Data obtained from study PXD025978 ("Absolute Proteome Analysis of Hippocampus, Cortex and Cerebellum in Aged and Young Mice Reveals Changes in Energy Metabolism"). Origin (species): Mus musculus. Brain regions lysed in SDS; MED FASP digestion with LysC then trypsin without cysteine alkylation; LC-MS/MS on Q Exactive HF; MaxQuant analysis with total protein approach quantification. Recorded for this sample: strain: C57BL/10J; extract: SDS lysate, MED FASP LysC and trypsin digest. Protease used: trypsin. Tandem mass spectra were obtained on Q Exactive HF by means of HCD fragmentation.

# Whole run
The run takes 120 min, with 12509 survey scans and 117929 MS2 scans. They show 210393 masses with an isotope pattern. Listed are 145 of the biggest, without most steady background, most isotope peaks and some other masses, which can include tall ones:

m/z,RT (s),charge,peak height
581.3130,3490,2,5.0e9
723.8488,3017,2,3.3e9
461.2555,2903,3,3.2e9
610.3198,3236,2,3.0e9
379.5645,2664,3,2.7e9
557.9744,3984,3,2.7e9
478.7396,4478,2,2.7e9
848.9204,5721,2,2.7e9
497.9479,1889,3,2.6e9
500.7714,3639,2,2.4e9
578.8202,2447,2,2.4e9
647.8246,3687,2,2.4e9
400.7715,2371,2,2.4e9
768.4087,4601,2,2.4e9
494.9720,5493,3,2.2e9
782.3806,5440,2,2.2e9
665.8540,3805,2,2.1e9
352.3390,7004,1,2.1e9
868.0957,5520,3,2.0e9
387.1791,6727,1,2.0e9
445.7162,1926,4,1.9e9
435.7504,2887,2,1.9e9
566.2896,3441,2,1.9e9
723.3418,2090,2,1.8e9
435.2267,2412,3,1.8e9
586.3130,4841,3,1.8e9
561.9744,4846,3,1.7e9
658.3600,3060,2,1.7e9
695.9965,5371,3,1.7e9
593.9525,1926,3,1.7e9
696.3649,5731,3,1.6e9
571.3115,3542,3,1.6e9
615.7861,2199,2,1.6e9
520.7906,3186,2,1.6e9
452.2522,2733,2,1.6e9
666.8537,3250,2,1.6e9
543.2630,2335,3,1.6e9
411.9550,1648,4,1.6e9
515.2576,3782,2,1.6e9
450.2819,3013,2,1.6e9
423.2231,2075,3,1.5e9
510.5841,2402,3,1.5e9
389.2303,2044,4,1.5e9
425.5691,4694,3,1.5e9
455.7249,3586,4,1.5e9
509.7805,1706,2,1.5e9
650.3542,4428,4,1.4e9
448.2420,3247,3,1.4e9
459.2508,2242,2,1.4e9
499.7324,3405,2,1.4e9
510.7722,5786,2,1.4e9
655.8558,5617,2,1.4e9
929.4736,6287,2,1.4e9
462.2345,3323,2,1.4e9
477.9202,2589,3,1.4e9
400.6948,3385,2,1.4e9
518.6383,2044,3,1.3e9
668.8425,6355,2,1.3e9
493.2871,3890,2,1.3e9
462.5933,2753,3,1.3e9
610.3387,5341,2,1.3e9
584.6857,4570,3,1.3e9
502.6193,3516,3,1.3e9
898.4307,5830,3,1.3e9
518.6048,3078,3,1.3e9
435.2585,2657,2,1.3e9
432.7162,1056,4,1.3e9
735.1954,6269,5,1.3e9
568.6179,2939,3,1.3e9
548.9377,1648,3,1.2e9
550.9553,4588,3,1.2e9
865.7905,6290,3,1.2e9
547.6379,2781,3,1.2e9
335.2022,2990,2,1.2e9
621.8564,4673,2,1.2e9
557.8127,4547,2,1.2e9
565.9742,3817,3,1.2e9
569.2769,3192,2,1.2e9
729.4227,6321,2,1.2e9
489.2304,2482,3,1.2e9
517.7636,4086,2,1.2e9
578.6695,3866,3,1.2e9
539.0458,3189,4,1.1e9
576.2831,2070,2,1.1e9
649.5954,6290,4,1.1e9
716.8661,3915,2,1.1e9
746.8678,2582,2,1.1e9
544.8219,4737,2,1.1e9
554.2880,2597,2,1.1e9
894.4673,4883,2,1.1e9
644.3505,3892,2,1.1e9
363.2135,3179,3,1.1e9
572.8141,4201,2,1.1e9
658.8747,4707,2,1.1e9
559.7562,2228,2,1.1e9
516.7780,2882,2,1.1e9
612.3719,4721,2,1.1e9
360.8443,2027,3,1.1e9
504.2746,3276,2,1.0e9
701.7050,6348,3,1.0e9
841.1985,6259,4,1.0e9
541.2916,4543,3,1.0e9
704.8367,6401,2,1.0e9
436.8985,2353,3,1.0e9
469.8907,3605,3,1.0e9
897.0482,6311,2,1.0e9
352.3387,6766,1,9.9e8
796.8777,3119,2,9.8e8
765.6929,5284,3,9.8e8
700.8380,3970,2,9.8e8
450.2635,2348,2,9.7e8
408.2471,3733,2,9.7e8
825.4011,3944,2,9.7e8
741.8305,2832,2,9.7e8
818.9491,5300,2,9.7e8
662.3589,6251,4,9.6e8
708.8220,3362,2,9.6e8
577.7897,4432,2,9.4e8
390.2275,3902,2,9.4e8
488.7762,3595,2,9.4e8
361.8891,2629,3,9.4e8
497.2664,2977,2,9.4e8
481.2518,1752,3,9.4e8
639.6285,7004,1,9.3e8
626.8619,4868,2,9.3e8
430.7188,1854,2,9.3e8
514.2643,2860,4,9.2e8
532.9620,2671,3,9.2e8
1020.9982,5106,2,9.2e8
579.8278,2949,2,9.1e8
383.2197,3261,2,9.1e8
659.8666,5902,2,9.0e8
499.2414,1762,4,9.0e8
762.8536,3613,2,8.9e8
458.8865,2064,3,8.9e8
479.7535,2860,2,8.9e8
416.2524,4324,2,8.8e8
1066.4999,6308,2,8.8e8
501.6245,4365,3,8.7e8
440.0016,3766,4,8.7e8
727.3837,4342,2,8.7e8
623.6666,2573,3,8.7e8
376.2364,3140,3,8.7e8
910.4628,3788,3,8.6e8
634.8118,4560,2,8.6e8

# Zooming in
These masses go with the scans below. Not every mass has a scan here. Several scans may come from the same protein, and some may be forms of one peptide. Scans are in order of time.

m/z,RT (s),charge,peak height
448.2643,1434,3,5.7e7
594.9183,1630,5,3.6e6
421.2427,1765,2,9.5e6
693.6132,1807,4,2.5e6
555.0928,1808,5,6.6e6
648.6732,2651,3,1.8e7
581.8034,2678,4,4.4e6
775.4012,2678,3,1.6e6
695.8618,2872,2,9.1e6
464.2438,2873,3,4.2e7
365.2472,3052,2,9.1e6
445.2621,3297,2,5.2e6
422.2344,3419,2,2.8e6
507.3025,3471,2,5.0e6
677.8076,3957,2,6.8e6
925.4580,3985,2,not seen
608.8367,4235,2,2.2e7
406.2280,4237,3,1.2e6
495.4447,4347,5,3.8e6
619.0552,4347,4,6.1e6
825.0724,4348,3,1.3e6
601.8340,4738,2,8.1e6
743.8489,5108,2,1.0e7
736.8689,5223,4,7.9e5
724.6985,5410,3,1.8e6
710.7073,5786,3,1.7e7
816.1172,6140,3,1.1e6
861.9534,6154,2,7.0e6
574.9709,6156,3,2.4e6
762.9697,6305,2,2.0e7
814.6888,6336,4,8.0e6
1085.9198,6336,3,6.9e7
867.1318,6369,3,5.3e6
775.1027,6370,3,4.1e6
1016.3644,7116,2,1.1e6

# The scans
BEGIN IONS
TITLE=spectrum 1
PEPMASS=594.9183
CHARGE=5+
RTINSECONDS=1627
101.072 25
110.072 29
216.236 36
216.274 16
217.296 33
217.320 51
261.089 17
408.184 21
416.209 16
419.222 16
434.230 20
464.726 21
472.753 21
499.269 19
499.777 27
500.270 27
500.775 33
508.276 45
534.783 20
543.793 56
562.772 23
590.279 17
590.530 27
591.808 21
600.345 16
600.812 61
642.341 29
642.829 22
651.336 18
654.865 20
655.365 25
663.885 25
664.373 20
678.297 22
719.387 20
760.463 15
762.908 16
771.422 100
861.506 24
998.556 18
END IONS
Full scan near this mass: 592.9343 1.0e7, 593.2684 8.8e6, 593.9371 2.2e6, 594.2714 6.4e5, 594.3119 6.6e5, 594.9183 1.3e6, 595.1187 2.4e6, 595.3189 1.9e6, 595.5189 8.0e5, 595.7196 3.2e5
Fragment annotation: 760.463 y7; 861.506 y8 +T; 998.556 y9 +H; 663.885 y12 2+ +QSI; 771.422 y14 2+ +SQ; 416.209 b7 2+; 472.753 b8 2+ +L; 508.276 b9 2+ +A; 543.793 b10 2+ +A; 600.812 b11 2+ +N; 651.336 b12 2+ +T; 654.865 y12-H2O 2+; 655.365 y12-NH3 2+; 719.387 y13-NH3 2+; 762.908 y14-NH3 2+; 499.269 b9-H2O 2+; 534.783 b10-H2O 2+; 591.808 b11-H2O 2+; 642.341 b12-H2O 2+; 642.829 b12-NH3 2+; 101.072 imm. Q; 110.072 imm. H
Assignment: EVHRHTALAANTQSQQSIHTTTLARAK
P(correct): 0.90
From: WD repeat-containing protein 7 (Wdr7, Q920I9)

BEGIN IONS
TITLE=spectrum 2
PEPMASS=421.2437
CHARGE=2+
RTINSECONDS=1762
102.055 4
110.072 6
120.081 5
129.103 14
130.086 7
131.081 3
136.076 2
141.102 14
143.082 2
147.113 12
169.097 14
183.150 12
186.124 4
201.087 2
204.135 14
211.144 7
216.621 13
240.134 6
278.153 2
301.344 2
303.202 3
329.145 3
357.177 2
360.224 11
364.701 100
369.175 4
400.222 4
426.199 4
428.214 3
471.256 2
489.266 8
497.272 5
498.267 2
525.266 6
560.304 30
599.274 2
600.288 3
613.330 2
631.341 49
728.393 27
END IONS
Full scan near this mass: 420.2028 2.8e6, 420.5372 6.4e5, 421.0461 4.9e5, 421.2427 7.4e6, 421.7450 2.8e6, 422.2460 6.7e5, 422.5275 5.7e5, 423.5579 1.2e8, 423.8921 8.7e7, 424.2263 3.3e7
Fragment annotation: 147.113 y1 +K; 204.135 y2 +G; 303.202 y3 +V; 360.224 y4 +G; 489.266 y5 +E; 560.304 y6 +A; 631.341 y7 +A; 728.393 y8 +P; 364.701 y8 2+; 211.144 b2 +LP; 129.103 y1-H2O; 130.086 y1-NH3; 186.124 y2-H2O; 471.256 y5-H2O; 613.330 y7-H2O; 183.150 a2; 141.102 int. PA-CO; 143.082 int. AA; 169.097 int. PA; 201.087 int. AE; 240.134 int. PAA; 329.145 int. AAEG; 357.177 int. AEGV; 369.175 int. PAAE; 426.199 int. PAAEG; 525.266 int. PAAEGV; 102.055 imm. E
Assignment: LPAAEGVGK
P(correct): 0.99
From: WD repeat-containing protein 7 (Wdr7, Q920I9)

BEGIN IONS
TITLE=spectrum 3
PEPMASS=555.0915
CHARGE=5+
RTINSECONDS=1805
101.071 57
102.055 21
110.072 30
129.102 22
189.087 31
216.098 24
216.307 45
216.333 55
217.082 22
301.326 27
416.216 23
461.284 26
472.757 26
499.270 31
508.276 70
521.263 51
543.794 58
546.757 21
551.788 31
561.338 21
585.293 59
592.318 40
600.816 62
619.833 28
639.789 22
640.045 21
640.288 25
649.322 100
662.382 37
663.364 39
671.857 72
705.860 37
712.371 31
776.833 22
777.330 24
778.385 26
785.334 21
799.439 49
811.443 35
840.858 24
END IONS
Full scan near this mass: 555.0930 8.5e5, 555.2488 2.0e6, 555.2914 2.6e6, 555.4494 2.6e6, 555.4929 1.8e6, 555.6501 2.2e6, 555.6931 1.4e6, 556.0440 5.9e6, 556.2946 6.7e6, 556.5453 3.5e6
Relative to scan 1, the neutral mass is about 199.13 Da lighter. Recurring here: scan 1's b7 2+, b8 2+, b9 2+, b10 2+ and b11 2+. Shifted by that mass, divided by the ion's charge: that scan's y7 to 561.338 (y5 here), y8 to 662.382 (y6 here), y9 to 799.439 (y7 here), y14 2+ to 671.857 (y12 2+ here).
Fragment annotation: 561.338 y5; 662.382 y6 +T; 799.439 y7 +H; 671.857 y12 2+; 416.216 b7 2+; 472.757 b8 2+ +L; 508.276 b9 2+ +A; 543.794 b10 2+ +A; 600.816 b11 2+ +N; 619.833 y11-NH3 2+; 499.270 b9-H2O 2+; 102.055 a1; 101.071 imm. Q; 110.072 imm. H
Assignment: EVHRHTALAANTQSQQSIHTTTLAR
P(correct): 0.90
From: WD repeat-containing protein 7 (Wdr7, Q920I9)

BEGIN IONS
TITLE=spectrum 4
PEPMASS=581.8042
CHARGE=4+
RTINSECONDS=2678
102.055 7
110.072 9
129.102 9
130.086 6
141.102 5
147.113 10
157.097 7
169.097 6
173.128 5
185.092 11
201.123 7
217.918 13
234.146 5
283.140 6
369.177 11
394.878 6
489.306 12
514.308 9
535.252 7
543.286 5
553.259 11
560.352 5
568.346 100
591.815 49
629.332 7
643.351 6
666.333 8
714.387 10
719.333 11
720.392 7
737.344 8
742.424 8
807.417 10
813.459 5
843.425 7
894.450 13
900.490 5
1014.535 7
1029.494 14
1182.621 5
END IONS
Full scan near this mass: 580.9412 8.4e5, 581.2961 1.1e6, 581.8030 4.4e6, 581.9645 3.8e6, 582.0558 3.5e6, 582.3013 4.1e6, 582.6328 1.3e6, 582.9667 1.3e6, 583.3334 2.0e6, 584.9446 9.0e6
Fragment annotation: 147.113 y1 +K; 514.308 y4 +NRP; 629.332 y5 +D; 742.424 y6 +L; 813.459 y7 +A; 900.490 y8 +S; 1014.535 y9 +N; 543.286 y10 2+ +A; 1182.621 y11 +P; 591.815 y11 2+; 394.878 y11 3+; 643.351 b6; 714.387 b7 +A; 843.425 b8 +E; 1029.494 b10 +EG; 129.102 y1-H2O; 130.086 y1-NH3; 283.140 int. PAN; 102.055 imm. E
Assignment: ATLRNSAEEGLPANSALDNRPK
P(correct): 0.99
From: 1-phosphatidylinositol 3-phosphate 5-kinase (Pikfyve, Q9Z1T6)

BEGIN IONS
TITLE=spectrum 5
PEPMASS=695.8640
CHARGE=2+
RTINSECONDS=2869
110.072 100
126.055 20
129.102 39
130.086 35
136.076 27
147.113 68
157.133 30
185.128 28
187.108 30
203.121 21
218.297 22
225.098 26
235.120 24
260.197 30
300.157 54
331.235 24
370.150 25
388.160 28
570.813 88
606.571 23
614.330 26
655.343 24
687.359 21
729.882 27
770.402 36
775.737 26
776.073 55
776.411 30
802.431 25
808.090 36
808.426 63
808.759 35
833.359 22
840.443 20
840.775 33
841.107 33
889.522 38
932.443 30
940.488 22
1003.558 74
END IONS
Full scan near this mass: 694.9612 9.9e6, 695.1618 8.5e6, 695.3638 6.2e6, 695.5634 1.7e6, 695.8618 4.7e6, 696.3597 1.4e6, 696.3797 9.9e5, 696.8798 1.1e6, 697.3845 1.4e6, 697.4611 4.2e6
Fragment annotation: 147.113 y1 +K; 260.197 y2 +I; 331.235 y3 +A; 889.522 y8; 1003.558 y9 +N; 570.813 y10 2+ +H; 614.330 y11 2+ +S; 388.160 b3 +YSH; 833.359 b7; 932.443 b8 +V; 129.102 y1-H2O; 130.086 y1-NH3; 370.150 b3-H2O; 687.359 parent-NH3 2+; 157.133 int. AI-CO; 185.128 int. AI; 225.098 int. SH; 110.072 imm. H; 136.076 imm. Y
Assignment: YSHNSLMVQAIK
P(correct): 0.99
From: WD repeat-containing protein 7 (Wdr7, Q920I9)

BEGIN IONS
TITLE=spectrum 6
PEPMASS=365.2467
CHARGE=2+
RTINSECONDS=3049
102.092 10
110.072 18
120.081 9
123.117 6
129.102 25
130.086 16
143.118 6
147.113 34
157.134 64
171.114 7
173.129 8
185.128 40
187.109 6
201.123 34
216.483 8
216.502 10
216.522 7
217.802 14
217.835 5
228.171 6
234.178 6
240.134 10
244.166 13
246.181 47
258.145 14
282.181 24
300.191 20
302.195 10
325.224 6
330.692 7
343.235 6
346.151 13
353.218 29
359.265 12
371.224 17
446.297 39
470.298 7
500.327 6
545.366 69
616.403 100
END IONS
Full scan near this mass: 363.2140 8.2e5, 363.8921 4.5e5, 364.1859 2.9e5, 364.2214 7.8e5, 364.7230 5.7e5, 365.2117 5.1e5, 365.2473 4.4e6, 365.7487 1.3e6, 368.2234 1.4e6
Fragment annotation: 147.113 y1 +K; 246.181 y2 +V; 359.265 y3 +I; 446.297 y4 +S; 545.366 y5 +V; 616.403 y6 +A; 185.128 b2 +IA; 129.102 y1-H2O; 130.086 y1-NH3; 228.171 y2-H2O; 300.191 y6-NH3 2+; 353.218 b4-H2O; 157.134 a2; 143.118 int. AV-CO; 171.114 int. AV; 173.129 int. SI-CO; 187.109 int. VS; 201.123 int. SI; 240.134 int. AVS-H2O; 258.145 int. AVS
Assignment: IAVSIVK
P(correct): 0.45
Lower-ranked matches: LAVSLVK (prob. 0.25); IAVSLVK (prob. 0.25)
Leucine and isoleucine cannot be told apart here.
From: Dual specificity mitogen-activated protein kinase kinase 6 (Map2k6, P70236) (or a close relative)

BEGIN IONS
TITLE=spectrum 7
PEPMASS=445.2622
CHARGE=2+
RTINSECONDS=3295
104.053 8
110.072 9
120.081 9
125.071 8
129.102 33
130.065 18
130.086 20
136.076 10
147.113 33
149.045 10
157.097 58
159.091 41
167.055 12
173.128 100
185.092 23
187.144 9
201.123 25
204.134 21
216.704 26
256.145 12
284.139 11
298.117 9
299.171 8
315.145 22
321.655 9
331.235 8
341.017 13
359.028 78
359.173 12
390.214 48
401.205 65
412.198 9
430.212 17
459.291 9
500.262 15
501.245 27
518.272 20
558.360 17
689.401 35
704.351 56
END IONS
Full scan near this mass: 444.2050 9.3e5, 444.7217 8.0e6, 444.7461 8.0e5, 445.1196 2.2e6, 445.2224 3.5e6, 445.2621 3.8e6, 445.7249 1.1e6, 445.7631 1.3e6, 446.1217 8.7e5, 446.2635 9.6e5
Fragment annotation: 147.113 y1 +K; 331.235 y3 +AI; 459.291 y4 +Q; 558.360 y5 +V; 689.401 y6 +M; 201.123 b2 +SL; 129.102 y1-H2O; 130.086 y1-NH3; 173.128 a2; 299.171 int. VQA; 359.173 int. MVQ; 430.212 int. MVQA; 104.053 imm. M
Assignment: SLMVQAIK
P(correct): 0.99
From: WD repeat-containing protein 7 (Wdr7, Q920I9)

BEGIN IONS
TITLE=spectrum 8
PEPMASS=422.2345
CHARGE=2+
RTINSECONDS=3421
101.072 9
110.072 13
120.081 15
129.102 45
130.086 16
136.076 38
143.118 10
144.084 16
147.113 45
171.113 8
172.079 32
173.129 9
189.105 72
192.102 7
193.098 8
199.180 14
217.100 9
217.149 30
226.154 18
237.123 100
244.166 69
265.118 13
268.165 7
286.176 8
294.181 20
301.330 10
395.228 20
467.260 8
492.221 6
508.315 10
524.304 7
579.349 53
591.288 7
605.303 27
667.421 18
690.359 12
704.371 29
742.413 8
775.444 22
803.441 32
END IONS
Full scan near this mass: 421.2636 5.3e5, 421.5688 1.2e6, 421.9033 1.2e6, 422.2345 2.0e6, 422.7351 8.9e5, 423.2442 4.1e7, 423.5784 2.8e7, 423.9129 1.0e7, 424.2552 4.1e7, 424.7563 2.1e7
Fragment annotation: 147.113 y1 +K; 294.181 y2 +F; 395.228 y3 +T; 508.315 y4 +L; 579.349 y5 +A; 742.413 y6 +Y; 265.118 b2 +TY; 129.102 y1-H2O; 130.086 y1-NH3; 237.123 a2; 268.165 int. ALT-H2O; 286.176 int. ALT; 120.081 imm. F; 136.076 imm. Y
Assignment: TYALTFK
P(correct): 0.99
From: 1-phosphatidylinositol 3-phosphate 5-kinase (Pikfyve, Q9Z1T6)

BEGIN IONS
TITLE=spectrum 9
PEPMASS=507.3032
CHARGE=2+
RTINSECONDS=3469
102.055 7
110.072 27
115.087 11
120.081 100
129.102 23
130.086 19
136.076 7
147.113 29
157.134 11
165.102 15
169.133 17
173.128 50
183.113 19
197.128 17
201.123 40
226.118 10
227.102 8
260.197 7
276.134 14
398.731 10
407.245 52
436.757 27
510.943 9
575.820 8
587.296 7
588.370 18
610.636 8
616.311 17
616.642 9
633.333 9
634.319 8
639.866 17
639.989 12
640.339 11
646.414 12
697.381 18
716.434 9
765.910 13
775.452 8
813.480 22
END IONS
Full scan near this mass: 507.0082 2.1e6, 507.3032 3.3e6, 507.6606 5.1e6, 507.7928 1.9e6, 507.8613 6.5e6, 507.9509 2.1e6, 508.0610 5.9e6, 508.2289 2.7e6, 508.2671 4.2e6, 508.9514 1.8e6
Fragment annotation: 147.113 y1 +K; 260.197 y2 +L; 588.370 y6; 716.434 y7 +Q; 813.480 y8 +P; 407.245 y8 2+; 201.123 b2 +SI; 129.102 y1-H2O; 130.086 y1-NH3; 398.731 y8-NH3 2+; 183.113 b2-H2O; 173.128 a2
Assignment: SIPQAVASLK
P(correct): 0.99
From: 1-phosphatidylinositol 3-phosphate 5-kinase (Pikfyve, Q9Z1T6)

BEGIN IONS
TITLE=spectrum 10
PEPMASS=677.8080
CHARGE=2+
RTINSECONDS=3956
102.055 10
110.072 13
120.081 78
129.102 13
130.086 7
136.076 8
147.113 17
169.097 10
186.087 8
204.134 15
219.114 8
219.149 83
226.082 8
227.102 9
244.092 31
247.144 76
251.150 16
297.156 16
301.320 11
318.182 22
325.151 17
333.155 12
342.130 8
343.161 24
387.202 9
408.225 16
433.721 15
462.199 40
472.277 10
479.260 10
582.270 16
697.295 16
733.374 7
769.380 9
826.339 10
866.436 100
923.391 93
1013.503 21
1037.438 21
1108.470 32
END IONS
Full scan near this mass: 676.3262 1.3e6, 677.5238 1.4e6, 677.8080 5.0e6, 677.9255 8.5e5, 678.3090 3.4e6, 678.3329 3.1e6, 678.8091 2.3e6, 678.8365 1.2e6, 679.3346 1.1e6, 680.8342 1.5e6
Fragment annotation: 147.113 y1 +K; 204.134 y2 +G; 408.225 y4 +GF; 479.260 y5 +A; 582.270 y6 +C; 697.295 y7 +D; 826.339 y8 +E; 923.391 y9 +P; 462.199 y9 2+; 1037.438 y10 +N; 1108.470 y11 +A; 247.144 b2 +VF; 318.182 b3 +A; 129.102 y1-H2O; 130.086 y1-NH3; 219.149 a2; 186.087 int. AN; 219.114 int. FA; 227.102 int. PE; 333.155 int. FAN; 342.130 int. PED; 102.055 imm. E; 120.081 imm. F
Assignment: VFANPEDCAGFGK
P(correct): 0.99
From: Microsomal glutathione S-transferase 1 (Mgst1, Q91VS7)

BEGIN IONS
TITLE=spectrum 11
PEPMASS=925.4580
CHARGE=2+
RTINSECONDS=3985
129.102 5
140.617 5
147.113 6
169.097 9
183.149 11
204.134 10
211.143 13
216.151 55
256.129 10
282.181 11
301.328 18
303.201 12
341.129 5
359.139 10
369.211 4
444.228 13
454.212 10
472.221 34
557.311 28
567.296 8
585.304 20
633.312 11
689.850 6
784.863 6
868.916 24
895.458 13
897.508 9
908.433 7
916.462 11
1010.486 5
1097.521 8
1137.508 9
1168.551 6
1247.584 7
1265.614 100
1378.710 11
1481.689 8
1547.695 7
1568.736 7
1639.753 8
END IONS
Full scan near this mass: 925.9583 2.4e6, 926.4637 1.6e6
Fragment annotation: 147.113 y1 +K; 204.134 y2 +G; 303.201 y3 +V; 895.458 y8; 1010.486 y9 +D; 1097.521 y10 +S; 1168.551 y11 +A; 1265.614 y12 +P; 633.312 y12 2+; 1378.710 y13 +L; 689.850 y13 2+; 1481.689 y14 +C; 1568.736 y15 +S; 784.863 y15 2+; 1639.753 y16 +A; 868.916 y17 2+ +P; 211.143 b2 +LP; 282.181 b3 +A; 369.211 b4 +S; 472.221 b5 +C; 585.304 b6 +L; 1547.695 b15; 129.102 y1-H2O; 1247.584 y12-H2O; 454.212 b5-H2O; 567.296 b6-H2O; 183.149 a2; 444.228 a5; 557.311 a6; 916.462 parent-H2O 2+; 169.097 int. PA; 256.129 int. PAS; 359.139 int. PASC
Assignment: LPASCLPASDSFRSDVGK
P(correct): 0.99
From: WD repeat-containing protein 7 (Wdr7, Q920I9)

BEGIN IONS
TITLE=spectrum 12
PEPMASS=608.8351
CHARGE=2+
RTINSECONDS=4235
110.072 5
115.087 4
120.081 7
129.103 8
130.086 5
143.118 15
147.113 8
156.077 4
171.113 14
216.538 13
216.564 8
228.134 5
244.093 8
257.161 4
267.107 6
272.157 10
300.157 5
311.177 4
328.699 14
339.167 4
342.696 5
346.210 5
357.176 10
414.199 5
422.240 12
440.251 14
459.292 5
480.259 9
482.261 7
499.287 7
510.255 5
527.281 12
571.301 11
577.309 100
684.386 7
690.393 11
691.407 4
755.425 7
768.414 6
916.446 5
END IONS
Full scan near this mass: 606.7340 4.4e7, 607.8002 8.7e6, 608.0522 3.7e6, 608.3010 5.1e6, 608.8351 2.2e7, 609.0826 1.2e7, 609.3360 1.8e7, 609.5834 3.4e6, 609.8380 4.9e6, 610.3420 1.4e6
Fragment annotation: 156.077 y1 +H; 480.259 y4 +PVQ; 577.309 y5 +P; 690.393 y6 +I; 171.113 b2 +AV; 300.157 b3 +E; 414.199 b4 +N; 527.281 b5 +L; 267.107 y2-NH3; 510.255 b5-NH3; 143.118 a2; 272.157 a3; 499.287 a5; 228.134 int. NL; 244.093 int. EN; 339.167 int. ENL-H2O; 357.176 int. ENL; 422.240 int. PPVQ; 110.072 imm. H
Assignment: AVENLIPPVQH
P(correct): 0.99
From: WD repeat-containing protein 7 (Wdr7, Q920I9)

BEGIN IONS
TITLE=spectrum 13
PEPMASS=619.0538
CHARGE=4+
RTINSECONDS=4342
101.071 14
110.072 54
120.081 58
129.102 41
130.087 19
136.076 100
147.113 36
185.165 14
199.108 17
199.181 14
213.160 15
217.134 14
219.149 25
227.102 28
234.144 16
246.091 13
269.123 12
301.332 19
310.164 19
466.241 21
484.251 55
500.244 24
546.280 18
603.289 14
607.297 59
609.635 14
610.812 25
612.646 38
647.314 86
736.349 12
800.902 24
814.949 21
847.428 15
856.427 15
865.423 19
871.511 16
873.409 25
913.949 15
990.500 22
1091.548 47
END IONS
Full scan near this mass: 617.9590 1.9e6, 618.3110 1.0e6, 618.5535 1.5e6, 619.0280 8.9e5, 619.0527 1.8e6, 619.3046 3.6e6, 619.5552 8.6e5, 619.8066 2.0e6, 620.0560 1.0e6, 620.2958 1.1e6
Fragment annotation: 147.113 y1 +K; 234.144 y2 +S; 500.244 y4 +HE; 847.428 y7 +FTV; 1091.548 y9 +PF; 546.280 y9 2+; 800.902 y13 2+; 865.423 y14 2+ +E; 913.949 y15 2+ +P; 609.635 y15 3+; 484.251 b4; 647.314 b5 +Y; 873.409 b7 +PE; 129.102 y1-H2O; 130.087 y1-NH3; 269.123 b2-NH3; 466.241 b4-H2O; 199.108 int. PT; 227.102 int. PE; 736.349 int. PELMQH; 101.071 imm. Q; 110.072 imm. H; 120.081 imm. F; 136.076 imm. Y
Assignment: ERPTYPELMQHPFFTVHESK
P(correct): 0.90
From: Dual specificity mitogen-activated protein kinase kinase 6 (Map2k6, P70236)

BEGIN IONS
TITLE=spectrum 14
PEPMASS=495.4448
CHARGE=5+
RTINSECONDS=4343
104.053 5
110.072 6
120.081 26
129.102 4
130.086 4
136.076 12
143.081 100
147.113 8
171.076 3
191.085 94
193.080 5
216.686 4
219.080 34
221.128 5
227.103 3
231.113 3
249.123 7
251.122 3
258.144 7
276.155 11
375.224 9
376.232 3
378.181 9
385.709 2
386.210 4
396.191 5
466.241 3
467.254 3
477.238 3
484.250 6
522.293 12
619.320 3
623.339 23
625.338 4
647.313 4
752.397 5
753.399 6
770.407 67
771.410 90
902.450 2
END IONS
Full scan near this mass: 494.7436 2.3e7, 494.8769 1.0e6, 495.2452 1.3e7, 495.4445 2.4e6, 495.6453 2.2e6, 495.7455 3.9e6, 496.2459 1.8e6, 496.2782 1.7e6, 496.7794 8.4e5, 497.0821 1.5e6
Same neutral mass as scan 13, in a different charge state and at about the same time. Recurring here: scan 13's b4, b5 and y1.
Fragment annotation: 147.113 y1 +K; 484.250 b4; 647.313 b5 +Y; 129.102 y1-H2O; 130.086 y1-NH3; 466.241 b4-H2O; 619.320 a5; 104.053 imm. M; 110.072 imm. H; 120.081 imm. F; 136.076 imm. Y
Assignment: ERPTYPELMQHPFFTVHESK
P(correct): 0.60
From: Dual specificity mitogen-activated protein kinase kinase 6 (Map2k6, P70236), if the peptide is right

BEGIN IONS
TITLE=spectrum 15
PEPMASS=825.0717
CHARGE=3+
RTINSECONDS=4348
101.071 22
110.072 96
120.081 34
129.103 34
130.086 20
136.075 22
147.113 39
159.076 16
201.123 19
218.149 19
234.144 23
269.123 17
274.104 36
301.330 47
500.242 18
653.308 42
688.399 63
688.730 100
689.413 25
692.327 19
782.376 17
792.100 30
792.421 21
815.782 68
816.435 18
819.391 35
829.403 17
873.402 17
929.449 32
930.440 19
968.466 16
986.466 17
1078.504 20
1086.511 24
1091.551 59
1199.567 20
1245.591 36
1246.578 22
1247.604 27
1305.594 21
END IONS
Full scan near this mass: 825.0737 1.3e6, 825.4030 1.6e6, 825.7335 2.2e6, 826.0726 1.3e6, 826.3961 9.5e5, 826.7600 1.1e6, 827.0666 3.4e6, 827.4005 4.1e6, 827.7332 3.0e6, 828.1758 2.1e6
The same neutral mass as scan 13, at another charge and at about the same time. The peaks in common include scan 13's b7, y1, y2, y4 and y9.
Fragment annotation: 147.113 y1 +K; 234.144 y2 +S; 500.242 y4 +HE; 1091.551 y9; 873.402 b7; 1245.591 b10 +LMQ; 129.103 y1-H2O; 130.086 y1-NH3; 986.466 y16-H2O 2+; 269.123 b2-NH3; 968.466 b8-H2O; 929.449 b15-NH3 2+; 819.391 parent-NH3 3+; 101.071 imm. Q; 110.072 imm. H; 120.081 imm. F; 136.075 imm. Y
Assignment: ERPTYPELMQHPFFTVHESK
P(correct): 0.90
From: Dual specificity mitogen-activated protein kinase kinase 6 (Map2k6, P70236)

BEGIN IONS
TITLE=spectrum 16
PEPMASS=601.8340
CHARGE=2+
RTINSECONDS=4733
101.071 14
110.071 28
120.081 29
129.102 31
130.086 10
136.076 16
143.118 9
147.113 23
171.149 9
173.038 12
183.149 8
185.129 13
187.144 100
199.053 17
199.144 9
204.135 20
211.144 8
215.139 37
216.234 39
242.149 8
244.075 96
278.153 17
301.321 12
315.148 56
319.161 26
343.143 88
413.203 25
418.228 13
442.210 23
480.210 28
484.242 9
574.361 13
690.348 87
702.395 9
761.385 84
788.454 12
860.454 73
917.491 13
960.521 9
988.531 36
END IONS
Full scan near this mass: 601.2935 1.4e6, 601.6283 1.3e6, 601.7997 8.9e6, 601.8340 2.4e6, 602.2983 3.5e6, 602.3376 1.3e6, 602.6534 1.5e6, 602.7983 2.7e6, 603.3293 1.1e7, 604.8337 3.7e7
Fragment annotation: 147.113 y1 +K; 574.361 y6; 788.454 y8 +DV; 917.491 y9 +E; 988.531 y10 +A; 215.139 b2 +TL; 129.102 y1-H2O; 130.086 y1-NH3; 187.144 a2
Assignment: TLAEDVTAALAK
P(correct): 0.90
From: Microtubule-associated protein 2 (Map2, P20357)

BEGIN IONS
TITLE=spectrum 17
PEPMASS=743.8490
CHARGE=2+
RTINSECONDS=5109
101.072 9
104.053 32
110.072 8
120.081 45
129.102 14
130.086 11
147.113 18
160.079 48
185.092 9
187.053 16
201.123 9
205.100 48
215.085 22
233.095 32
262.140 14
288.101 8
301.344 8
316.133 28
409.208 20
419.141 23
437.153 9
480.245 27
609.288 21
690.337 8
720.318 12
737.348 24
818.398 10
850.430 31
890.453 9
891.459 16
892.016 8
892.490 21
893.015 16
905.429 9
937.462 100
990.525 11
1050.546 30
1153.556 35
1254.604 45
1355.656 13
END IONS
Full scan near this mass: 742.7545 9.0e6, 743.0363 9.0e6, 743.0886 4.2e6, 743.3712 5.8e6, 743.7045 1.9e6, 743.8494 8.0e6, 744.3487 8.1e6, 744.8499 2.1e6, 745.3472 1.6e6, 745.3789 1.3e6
Fragment annotation: 147.113 y1 +K; 262.140 y2 +D; 409.208 y3 +F; 480.245 y4 +A; 609.288 y5 +E; 737.348 y6 +Q; 850.430 y7 +L; 937.462 y8 +S; 1050.546 y9 +I; 1153.556 y10 +C; 1254.604 y11 +T; 1355.656 y12 +T; 233.095 b2 +MT; 437.153 b4 +TC; 129.102 y1-H2O; 130.086 y1-NH3; 720.318 y6-NH3; 215.085 b2-H2O; 316.133 b3-H2O; 419.141 b4-H2O; 205.100 a2; 201.123 int. IS; 101.072 imm. Q; 104.053 imm. M; 120.081 imm. F
Assignment: MTTCISLQEAFDK
P(correct): 0.99
From: WD repeat-containing protein 7 (Wdr7, Q920I9)

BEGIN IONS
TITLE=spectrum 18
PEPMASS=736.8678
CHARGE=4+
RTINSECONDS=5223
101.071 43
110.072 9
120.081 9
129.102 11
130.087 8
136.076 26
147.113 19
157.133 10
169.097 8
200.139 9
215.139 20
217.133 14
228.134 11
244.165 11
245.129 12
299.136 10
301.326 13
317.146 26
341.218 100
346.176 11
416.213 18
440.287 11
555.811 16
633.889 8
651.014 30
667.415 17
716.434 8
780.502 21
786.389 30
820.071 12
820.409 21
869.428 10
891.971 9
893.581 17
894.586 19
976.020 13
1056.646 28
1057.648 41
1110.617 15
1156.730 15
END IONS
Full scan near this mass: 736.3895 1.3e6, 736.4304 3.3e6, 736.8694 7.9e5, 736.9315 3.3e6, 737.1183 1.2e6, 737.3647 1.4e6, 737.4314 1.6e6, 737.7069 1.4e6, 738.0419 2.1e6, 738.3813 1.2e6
Fragment annotation: 147.113 y1 +K; 786.389 y19 3+; 820.071 y20 3+ +T; 129.102 y1-H2O; 130.087 y1-NH3; 820.409 b14-NH3 2+; 215.139 a2; 110.072 imm. H; 120.081 imm. F
Assignment: ELPFTPLGWHHNNLELLREENEEK
P(correct): 0.60
From: 1-phosphatidylinositol 3-phosphate 5-kinase (Pikfyve, Q9Z1T6), if the peptide is right
Apparently also in the isolation window: TSQVYLIVQVPPK (2+, m/z 736.43): 244.165 y2; 317.146 b3; 341.218 y3; 416.213 b4; 440.287 y4; 667.415 y6; 780.502 y7; 893.581 y8; 1056.646 y9

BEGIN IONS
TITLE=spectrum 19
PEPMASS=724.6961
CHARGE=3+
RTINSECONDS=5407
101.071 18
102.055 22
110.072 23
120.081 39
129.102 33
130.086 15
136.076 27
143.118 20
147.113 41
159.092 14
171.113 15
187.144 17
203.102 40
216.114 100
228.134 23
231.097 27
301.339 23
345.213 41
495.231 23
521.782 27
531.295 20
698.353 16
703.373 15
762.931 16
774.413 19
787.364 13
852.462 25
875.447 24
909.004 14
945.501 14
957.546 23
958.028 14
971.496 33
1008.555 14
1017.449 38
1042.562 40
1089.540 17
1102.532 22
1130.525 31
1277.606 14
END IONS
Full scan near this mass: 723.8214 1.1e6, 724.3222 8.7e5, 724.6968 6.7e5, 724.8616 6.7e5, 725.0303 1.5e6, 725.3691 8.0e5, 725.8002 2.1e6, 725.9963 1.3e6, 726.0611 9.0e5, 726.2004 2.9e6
Fragment annotation: 147.113 y1 +K; 345.213 y3 +PT; 531.295 y4 +W; 945.501 y8; 1042.562 y9 +P; 521.782 y9 2+; 971.496 y17 2+; 231.097 b2 +TE; 1017.449 b9; 1130.525 b10 +I; 129.102 y1-H2O; 130.086 y1-NH3; 203.102 a2; 1102.532 a10; 698.353 int. PSDVIW; 102.055 imm. E; 159.092 imm. W
Assignment: TESDEERGLIPSDVIWPTK
P(correct): 0.90
From: 1-phosphatidylinositol 3-phosphate 5-kinase (Pikfyve, Q9Z1T6)

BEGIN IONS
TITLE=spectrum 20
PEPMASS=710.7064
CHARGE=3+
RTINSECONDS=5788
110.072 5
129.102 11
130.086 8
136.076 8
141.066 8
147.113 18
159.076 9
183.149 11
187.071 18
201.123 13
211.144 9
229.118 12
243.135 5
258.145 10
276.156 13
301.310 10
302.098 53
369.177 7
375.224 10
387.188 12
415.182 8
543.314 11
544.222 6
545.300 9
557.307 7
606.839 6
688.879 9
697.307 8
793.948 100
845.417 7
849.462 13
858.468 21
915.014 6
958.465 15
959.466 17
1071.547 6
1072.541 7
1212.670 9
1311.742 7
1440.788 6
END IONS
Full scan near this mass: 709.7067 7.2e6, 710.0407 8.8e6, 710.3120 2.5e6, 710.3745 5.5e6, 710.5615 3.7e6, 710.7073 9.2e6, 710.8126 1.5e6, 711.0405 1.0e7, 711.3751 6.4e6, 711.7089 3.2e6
Fragment annotation: 147.113 y1 +K; 276.156 y2 +E; 375.224 y3 +V; 688.879 y13 2+; 793.948 y15 2+ +PI; 858.468 y16 2+ +E; 915.014 y17 2+ +L; 187.071 b2 +AD; 302.098 b3 +D; 415.182 b4 +L; 544.222 b5 +E; 129.102 y1-H2O; 130.086 y1-NH3; 258.145 y2-H2O; 849.462 y16-H2O 2+; 159.076 a2; 387.188 a4; 183.149 int. PI-CO; 201.123 int. DL-CO; 211.144 int. PI; 229.118 int. DL; 243.135 int. LE; 136.076 imm. Y
Assignment: ADDLEPIVELGRGAYGVVEK
P(correct): 0.90
From: Dual specificity mitogen-activated protein kinase kinase 6 (Map2k6, P70236)

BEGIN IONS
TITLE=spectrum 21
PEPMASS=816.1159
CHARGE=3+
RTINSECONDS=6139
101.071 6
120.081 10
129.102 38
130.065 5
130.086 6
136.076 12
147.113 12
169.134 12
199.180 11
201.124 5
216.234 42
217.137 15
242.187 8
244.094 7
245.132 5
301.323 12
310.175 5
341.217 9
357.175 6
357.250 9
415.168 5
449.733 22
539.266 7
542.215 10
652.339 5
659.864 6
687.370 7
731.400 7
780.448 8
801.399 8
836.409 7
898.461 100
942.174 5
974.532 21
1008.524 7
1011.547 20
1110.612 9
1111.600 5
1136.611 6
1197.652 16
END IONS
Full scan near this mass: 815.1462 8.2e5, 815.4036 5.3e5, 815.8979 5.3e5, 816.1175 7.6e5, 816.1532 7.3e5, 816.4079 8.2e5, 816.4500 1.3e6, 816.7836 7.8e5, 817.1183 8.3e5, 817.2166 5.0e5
Fragment annotation: 147.113 y1 +K; 357.250 y3 +PL; 687.370 y6 +SNE; 801.399 y7 +N; 898.461 y8 +P; 449.733 y8 2+; 1011.547 y9 +I; 1110.612 y10 +V; 1197.652 y11 +S; 242.187 b2 +LK; 780.448 b8; 1136.611 b11 +IDQ; 129.102 y1-H2O; 130.086 y1-NH3; 659.864 b13-H2O 2+; 201.124 int. LS; 244.094 int. DQ; 357.175 int. IDQ; 539.266 int. PCPAGI; 101.071 imm. Q
Assignment: LKPCPAGIIDQLSVIPNSNEPLK
P(correct): 0.99
From: WD repeat-containing protein 7 (Wdr7, Q920I9)

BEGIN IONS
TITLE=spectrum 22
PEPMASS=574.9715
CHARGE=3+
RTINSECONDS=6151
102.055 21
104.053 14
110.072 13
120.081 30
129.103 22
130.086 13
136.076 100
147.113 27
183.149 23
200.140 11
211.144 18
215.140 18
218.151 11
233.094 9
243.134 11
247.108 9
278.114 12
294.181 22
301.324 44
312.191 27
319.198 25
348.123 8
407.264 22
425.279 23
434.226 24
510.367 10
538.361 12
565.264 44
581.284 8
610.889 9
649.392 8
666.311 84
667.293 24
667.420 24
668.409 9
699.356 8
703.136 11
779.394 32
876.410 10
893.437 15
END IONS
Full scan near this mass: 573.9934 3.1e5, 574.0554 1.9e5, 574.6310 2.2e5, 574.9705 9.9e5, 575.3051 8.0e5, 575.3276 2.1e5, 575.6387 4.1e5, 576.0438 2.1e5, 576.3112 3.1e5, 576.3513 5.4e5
Fragment annotation: 147.113 y1 +K; 218.151 y2 +A; 319.198 y3 +T; 434.226 y4 +D; 565.264 y5 +M; 666.311 y6 +T; 779.394 y7 +L; 893.437 y8 +N; 211.144 b2 +PL; 312.191 b3 +T; 425.279 b4 +L; 538.361 b5 +L; 129.103 y1-H2O; 130.086 y1-NH3; 200.140 y2-H2O; 876.410 y8-NH3; 294.181 b3-H2O; 407.264 b4-H2O; 649.392 b6-H2O; 183.149 a2; 510.367 a5; 215.140 int. LT; 233.094 int. TM; 243.134 int. LE; 278.114 int. YN; 348.123 int. TMD; 102.055 imm. E; 104.053 imm. M; 136.076 imm. Y
Assignment: PLTLLEYNLTMDTAK
P(correct): 0.99
From: WD repeat-containing protein 7 (Wdr7, Q920I9)

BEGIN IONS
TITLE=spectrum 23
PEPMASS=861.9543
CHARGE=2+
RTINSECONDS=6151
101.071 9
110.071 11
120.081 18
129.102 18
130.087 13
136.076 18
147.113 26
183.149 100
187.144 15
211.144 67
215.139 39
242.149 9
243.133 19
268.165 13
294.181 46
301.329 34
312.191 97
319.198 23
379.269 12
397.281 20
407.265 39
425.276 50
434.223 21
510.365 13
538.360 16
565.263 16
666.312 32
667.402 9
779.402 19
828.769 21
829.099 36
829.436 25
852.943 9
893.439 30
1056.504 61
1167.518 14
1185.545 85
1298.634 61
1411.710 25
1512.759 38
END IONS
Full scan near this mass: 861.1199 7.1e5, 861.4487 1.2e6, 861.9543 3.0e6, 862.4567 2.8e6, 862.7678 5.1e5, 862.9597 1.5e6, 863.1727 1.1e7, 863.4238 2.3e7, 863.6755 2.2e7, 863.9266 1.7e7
The same neutral mass as scan 22, in a different charge state and at about the same time. The peaks in common include scan 22's b5, y1, y3, y4, y5, y6, y7 and y8.
Fragment annotation: 147.113 y1 +K; 319.198 y3 +TA; 434.223 y4 +D; 565.263 y5 +M; 666.312 y6 +T; 779.402 y7 +L; 893.439 y8 +N; 1056.504 y9 +Y; 1185.545 y10 +E; 1298.634 y11 +L; 1411.710 y12 +L; 1512.759 y13 +T; 211.144 b2 +PL; 312.191 b3 +T; 425.276 b4 +L; 538.360 b5 +L; 667.402 b6 +E; 129.102 y1-H2O; 130.087 y1-NH3; 294.181 b3-H2O; 407.265 b4-H2O; 183.149 a2; 397.281 a4; 510.365 a5; 852.943 parent-H2O 2+; 187.144 int. LT-CO; 215.139 int. LT; 243.133 int. LE; 136.076 imm. Y
Assignment: PLTLLEYNLTMDTAK
P(correct): 0.99
From: WD repeat-containing protein 7 (Wdr7, Q920I9)

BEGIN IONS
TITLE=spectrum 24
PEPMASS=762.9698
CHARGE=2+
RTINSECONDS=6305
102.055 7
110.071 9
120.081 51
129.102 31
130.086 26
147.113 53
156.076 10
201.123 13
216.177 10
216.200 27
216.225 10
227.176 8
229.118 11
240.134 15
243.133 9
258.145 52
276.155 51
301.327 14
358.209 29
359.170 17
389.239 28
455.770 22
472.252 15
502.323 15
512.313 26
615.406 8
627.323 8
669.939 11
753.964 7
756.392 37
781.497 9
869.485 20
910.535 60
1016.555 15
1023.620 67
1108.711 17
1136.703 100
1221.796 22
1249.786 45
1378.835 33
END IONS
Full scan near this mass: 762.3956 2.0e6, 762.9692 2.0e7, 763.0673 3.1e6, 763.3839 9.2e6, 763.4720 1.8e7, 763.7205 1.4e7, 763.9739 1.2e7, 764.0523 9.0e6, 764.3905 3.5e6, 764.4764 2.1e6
Fragment annotation: 147.113 y1 +K; 276.155 y2 +E; 389.239 y3 +I; 502.323 y4 +L; 615.406 y5 +I; 669.939 y11 2+; 781.497 b7; 910.535 b8 +E; 455.770 b8 2+; 1023.620 b9 +I; 512.313 b9 2+; 1136.703 b10 +L; 1249.786 b11 +I; 1378.835 b12 +E; 129.102 y1-H2O; 130.086 y1-NH3; 258.145 y2-H2O; 1108.711 a10; 1221.796 a11; 753.964 parent-H2O 2+; 227.176 int. IL; 243.133 int. EI; 102.055 imm. E
Assignment: GEILRVIEILIEK
P(correct): 0.99
From: WD repeat-containing protein 7 (Wdr7, Q920I9)

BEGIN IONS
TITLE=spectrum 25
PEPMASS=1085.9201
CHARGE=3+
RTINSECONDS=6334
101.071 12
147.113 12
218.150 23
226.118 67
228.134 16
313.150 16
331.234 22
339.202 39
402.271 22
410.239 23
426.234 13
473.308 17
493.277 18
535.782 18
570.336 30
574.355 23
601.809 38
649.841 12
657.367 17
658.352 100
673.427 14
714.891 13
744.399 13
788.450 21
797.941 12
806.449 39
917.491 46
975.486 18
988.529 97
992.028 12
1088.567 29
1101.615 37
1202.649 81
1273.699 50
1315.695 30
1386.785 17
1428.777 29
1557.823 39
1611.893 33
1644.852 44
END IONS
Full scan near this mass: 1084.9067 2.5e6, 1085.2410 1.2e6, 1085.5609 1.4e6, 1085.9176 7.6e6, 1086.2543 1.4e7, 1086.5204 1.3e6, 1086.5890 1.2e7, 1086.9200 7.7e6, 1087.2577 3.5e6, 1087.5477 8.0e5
Against scan 16, the neutral mass is about 2053.09 Da heavier. The peaks in common include that scan's y1, y6, y8, y9 and y10.
Fragment annotation: 147.113 y1 +K; 218.150 y2 +A; 331.234 y3 +L; 402.271 y4 +A; 473.308 y5 +A; 574.355 y6 +T; 673.427 y7 +V; 788.450 y8 +D; 917.491 y9 +E; 988.529 y10 +A; 1101.615 y11 +L; 1273.699 y13 +AT; 1386.785 y14 +L; 1611.893 y16 +PQ; 806.449 y16 2+; 570.336 b5; 657.367 b6 +S; 744.399 b7 +S; 975.486 b10 +SGS; 1088.567 b11 +I; 601.809 b12 2+ +N; 1315.695 b13 +L; 658.352 b13 2+; 1428.777 b14 +L; 714.891 b14 2+; 1557.823 b15 +E; 1644.852 b16 +S; 992.028 b19 2+ +PQL; 797.941 y16-NH3 2+; 535.782 b11-H2O 2+; 649.841 b13-NH3 2+; 226.118 int. PQ; 228.134 int. IN; 313.150 int. SPQ; 339.202 int. PQL; 410.239 int. PQLA; 426.234 int. SPQL; 101.071 imm. Q
Assignment: RLSNVSSSGSINLLESPQLATLAEDVTAALAK
P(correct): 0.99
From: Microtubule-associated protein 2 (Map2, P20357)

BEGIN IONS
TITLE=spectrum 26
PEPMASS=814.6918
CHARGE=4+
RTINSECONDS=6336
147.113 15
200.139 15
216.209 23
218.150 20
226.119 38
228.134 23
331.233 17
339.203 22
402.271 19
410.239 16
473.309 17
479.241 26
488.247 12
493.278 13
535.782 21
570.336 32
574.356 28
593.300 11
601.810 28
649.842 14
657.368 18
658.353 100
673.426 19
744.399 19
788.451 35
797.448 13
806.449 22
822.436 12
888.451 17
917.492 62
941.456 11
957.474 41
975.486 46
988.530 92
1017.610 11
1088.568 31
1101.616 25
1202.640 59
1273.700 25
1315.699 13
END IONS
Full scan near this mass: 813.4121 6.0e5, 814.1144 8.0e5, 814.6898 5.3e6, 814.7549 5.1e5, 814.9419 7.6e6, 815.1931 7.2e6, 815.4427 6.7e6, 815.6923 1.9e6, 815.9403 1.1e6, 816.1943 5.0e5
Same neutral mass as scan 25, at another charge and at about the same time. The peaks in common include that scan's y6, y7, y8, y9, y10, y11, y13 and y16 2+.
Fragment annotation: 147.113 y1 +K; 218.150 y2 +A; 331.233 y3 +L; 402.271 y4 +A; 473.309 y5 +A; 574.356 y6 +T; 673.426 y7 +V; 788.451 y8 +D; 917.492 y9 +E; 988.530 y10 +A; 1101.616 y11 +L; 1273.700 y13 +AT; 806.449 y16 2+ +PQL; 570.336 b5; 657.368 b6 +S; 744.399 b7 +S; 888.451 b9 +SG; 975.486 b10 +S; 488.247 b10 2+; 1088.568 b11 +I; 601.810 b12 2+ +N; 1315.699 b13 +L; 658.353 b13 2+; 200.139 y2-H2O; 797.448 y16-H2O 2+; 957.474 b10-H2O; 479.241 b10-H2O 2+; 535.782 b11-H2O 2+; 593.300 b12-NH3 2+; 649.842 b13-NH3 2+; 226.119 int. PQ; 228.134 int. IN; 339.203 int. PQL; 410.239 int. PQLA
Assignment: RLSNVSSSGSINLLESPQLATLAEDVTAALAK
P(correct): 0.99
From: Microtubule-associated protein 2 (Map2, P20357)

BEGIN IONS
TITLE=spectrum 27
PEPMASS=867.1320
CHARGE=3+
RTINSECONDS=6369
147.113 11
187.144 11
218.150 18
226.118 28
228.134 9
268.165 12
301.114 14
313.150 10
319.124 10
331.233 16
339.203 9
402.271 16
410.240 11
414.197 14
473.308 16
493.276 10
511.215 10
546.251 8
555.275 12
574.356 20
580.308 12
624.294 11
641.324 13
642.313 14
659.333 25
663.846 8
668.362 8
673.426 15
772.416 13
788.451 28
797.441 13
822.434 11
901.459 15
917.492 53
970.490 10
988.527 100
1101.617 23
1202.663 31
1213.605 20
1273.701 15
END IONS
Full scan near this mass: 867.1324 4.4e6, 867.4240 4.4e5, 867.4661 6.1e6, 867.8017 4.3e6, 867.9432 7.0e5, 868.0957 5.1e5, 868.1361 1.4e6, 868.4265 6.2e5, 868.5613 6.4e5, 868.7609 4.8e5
Compared with scan 26, the neutral mass is about 656.36 Da lighter. The peaks in common include scan 26's y5, y6, y7, y8, y9, y10, y11 and y13. Moved by the same mass: that scan's b10 to 319.124 (b4 here), b13 to 659.333 (b7 here).
Fragment annotation: 147.113 y1 +K; 218.150 y2 +A; 331.233 y3 +L; 402.271 y4 +A; 473.308 y5 +A; 574.356 y6 +T; 673.426 y7 +V; 788.451 y8 +D; 917.492 y9 +E; 988.527 y10 +A; 1101.617 y11 +L; 1202.663 y12 +T; 1273.701 y13 +A; 319.124 b4; 546.251 b6 +IN; 659.333 b7 +L; 772.416 b8 +L; 901.459 b9 +E; 1213.605 b12 +SPQ; 797.441 y16-H2O 2+; 301.114 b4-H2O; 414.197 b5-H2O; 641.324 b7-H2O; 642.313 b7-NH3; 970.490 b10-H2O; 226.118 int. PQ; 228.134 int. IN; 313.150 int. SPQ; 339.203 int. PQL; 410.240 int. PQLA
Assignment: SSGSINLLESPQLATLAEDVTAALAK
P(correct): 0.99
From: Microtubule-associated protein 2 (Map2, P20357)

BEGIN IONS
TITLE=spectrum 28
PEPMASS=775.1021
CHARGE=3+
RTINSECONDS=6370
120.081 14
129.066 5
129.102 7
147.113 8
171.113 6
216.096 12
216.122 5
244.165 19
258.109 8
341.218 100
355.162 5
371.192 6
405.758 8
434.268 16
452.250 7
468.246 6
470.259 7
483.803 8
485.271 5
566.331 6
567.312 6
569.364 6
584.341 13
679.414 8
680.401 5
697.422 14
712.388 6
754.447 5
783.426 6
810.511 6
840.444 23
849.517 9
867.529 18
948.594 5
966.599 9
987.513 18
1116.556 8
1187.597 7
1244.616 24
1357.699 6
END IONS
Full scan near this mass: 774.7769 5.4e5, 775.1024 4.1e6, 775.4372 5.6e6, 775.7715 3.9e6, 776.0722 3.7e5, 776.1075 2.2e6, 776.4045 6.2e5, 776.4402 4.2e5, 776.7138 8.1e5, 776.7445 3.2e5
Fragment annotation: 147.113 y1 +K; 244.165 y2 +P; 341.218 y3 +P; 171.113 y3 2+; 470.259 y4 +E; 712.388 y6 +EI; 783.426 y7 +A; 840.444 y8 +G; 987.513 y9 +F; 1116.556 y10 +E; 1187.597 y11 +A; 1244.616 y12 +G; 1357.699 y13 +I; 485.271 b5; 584.341 b6 +V; 697.422 b7 +L; 810.511 b8 +L; 867.529 b9 +G; 966.599 b10 +V; 129.102 y1-H2O; 452.250 y4-H2O; 355.162 b4-NH3; 468.246 b5-NH3; 566.331 b6-H2O; 567.312 b6-NH3; 679.414 b7-H2O; 680.401 b7-NH3; 849.517 b9-H2O; 948.594 b10-H2O; 129.066 int. GA; 258.109 int. GAE; 371.192 int. IGAE; 120.081 imm. F
Assignment: QATAIVLLGVIGAEFGAEIEPPK
P(correct): 0.99
From: WD repeat-containing protein 7 (Wdr7, Q920I9)

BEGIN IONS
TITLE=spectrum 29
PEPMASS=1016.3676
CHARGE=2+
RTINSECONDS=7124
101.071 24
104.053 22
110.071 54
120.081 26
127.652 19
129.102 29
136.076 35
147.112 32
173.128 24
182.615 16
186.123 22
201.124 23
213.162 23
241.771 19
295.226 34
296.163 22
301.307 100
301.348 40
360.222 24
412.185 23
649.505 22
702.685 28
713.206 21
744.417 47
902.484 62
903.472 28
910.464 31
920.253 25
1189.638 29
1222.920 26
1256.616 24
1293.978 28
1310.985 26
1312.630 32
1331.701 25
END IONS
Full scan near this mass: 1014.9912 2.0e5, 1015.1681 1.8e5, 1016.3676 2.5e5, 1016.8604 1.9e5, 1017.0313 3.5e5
Fragment annotation: -
Assignment: no confident match

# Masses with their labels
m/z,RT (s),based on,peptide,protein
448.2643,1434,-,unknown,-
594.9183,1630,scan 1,EVHRHTALAANTQSQQSIHTTTLARAK,Wdr7
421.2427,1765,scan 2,LPAAEGVGK,Wdr7
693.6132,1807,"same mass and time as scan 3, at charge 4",EVHRHTALAANTQSQQSIHTTTLAR,Wdr7
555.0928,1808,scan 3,EVHRHTALAANTQSQQSIHTTTLAR,Wdr7
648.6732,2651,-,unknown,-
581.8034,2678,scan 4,ATLRNSAEEGLPANSALDNRPK,Pikfyve
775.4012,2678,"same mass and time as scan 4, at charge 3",ATLRNSAEEGLPANSALDNRPK,Pikfyve
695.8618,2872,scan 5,YSHNSLMVQAIK,Wdr7
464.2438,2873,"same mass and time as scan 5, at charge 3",YSHNSLMVQAIK,Wdr7
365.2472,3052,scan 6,IAVSIVK (I or L uncertain),Map2k6 (or a close relative)
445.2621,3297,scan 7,SLMVQAIK,Wdr7
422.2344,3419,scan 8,TYALTFK,Pikfyve
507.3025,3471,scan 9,SIPQAVASLK,Pikfyve
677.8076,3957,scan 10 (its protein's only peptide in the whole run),VFANPEDCAGFGK,Mgst1 (rests on one peptide)
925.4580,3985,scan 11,LPASCLPASDSFRSDVGK,Wdr7
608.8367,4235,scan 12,AVENLIPPVQH,Wdr7
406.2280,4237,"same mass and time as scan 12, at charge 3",AVENLIPPVQH,Wdr7
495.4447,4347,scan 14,ERPTYPELMQHPFFTVHESK (uncertain),"Map2k6, if the peptide is right"
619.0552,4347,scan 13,ERPTYPELMQHPFFTVHESK,Map2k6
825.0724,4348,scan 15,ERPTYPELMQHPFFTVHESK,Map2k6
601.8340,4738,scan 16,TLAEDVTAALAK,Map2
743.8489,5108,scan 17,MTTCISLQEAFDK,Wdr7
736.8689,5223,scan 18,ELPFTPLGWHHNNLELLREENEEK (uncertain),"Pikfyve, if the peptide is right"
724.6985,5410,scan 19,TESDEERGLIPSDVIWPTK,Pikfyve
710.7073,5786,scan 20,ADDLEPIVELGRGAYGVVEK,Map2k6
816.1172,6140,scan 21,LKPCPAGIIDQLSVIPNSNEPLK,Wdr7
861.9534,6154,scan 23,PLTLLEYNLTMDTAK,Wdr7
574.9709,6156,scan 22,PLTLLEYNLTMDTAK,Wdr7
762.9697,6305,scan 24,GEILRVIEILIEK,Wdr7
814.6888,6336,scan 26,RLSNVSSSGSINLLESPQLATLAEDVTAALAK,Map2
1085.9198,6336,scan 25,RLSNVSSSGSINLLESPQLATLAEDVTAALAK,Map2
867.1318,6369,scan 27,SSGSINLLESPQLATLAEDVTAALAK,Map2
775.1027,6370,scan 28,QATAIVLLGVIGAEFGAEIEPPK,Wdr7
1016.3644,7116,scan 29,unknown,-

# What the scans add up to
- Scans 1, 2, 3, 5, 7, 11, 12, 17, 21, 22, 23, 24 and 28: 12 peptides of WD repeat-containing protein 7 (Wdr7, Q920I9). These scans cover residues 285-313, 373-408, 669-680, 787-801, 869-877, 1122-1144 and 1276-1315 of its 1489 residues.
- Scans 4, 8, 9 and 19: 4 peptides of 1-phosphatidylinositol 3-phosphate 5-kinase (Pikfyve, Q9Z1T6). These scans cover residues 945-954, 1039-1045, 1187-1205 and 1689-1710 of its 2097 residues. Scan 18 may belong here too.
- Scans 6, 13, 15 and 20: 3 peptides of Dual specificity mitogen-activated protein kinase kinase 6 (Map2k6, P70236). These scans cover residues 50-69, 158-164 and 301-320 of its 334 residues. 1 of the peptides could also come from a close relative. Scan 14 may belong here too.
- Scans 16, 25, 26 and 27: 3 peptides of Microtubule-associated protein 2 (Map2, P20357). These scans cover residues 1794-1825 of its 1828 residues.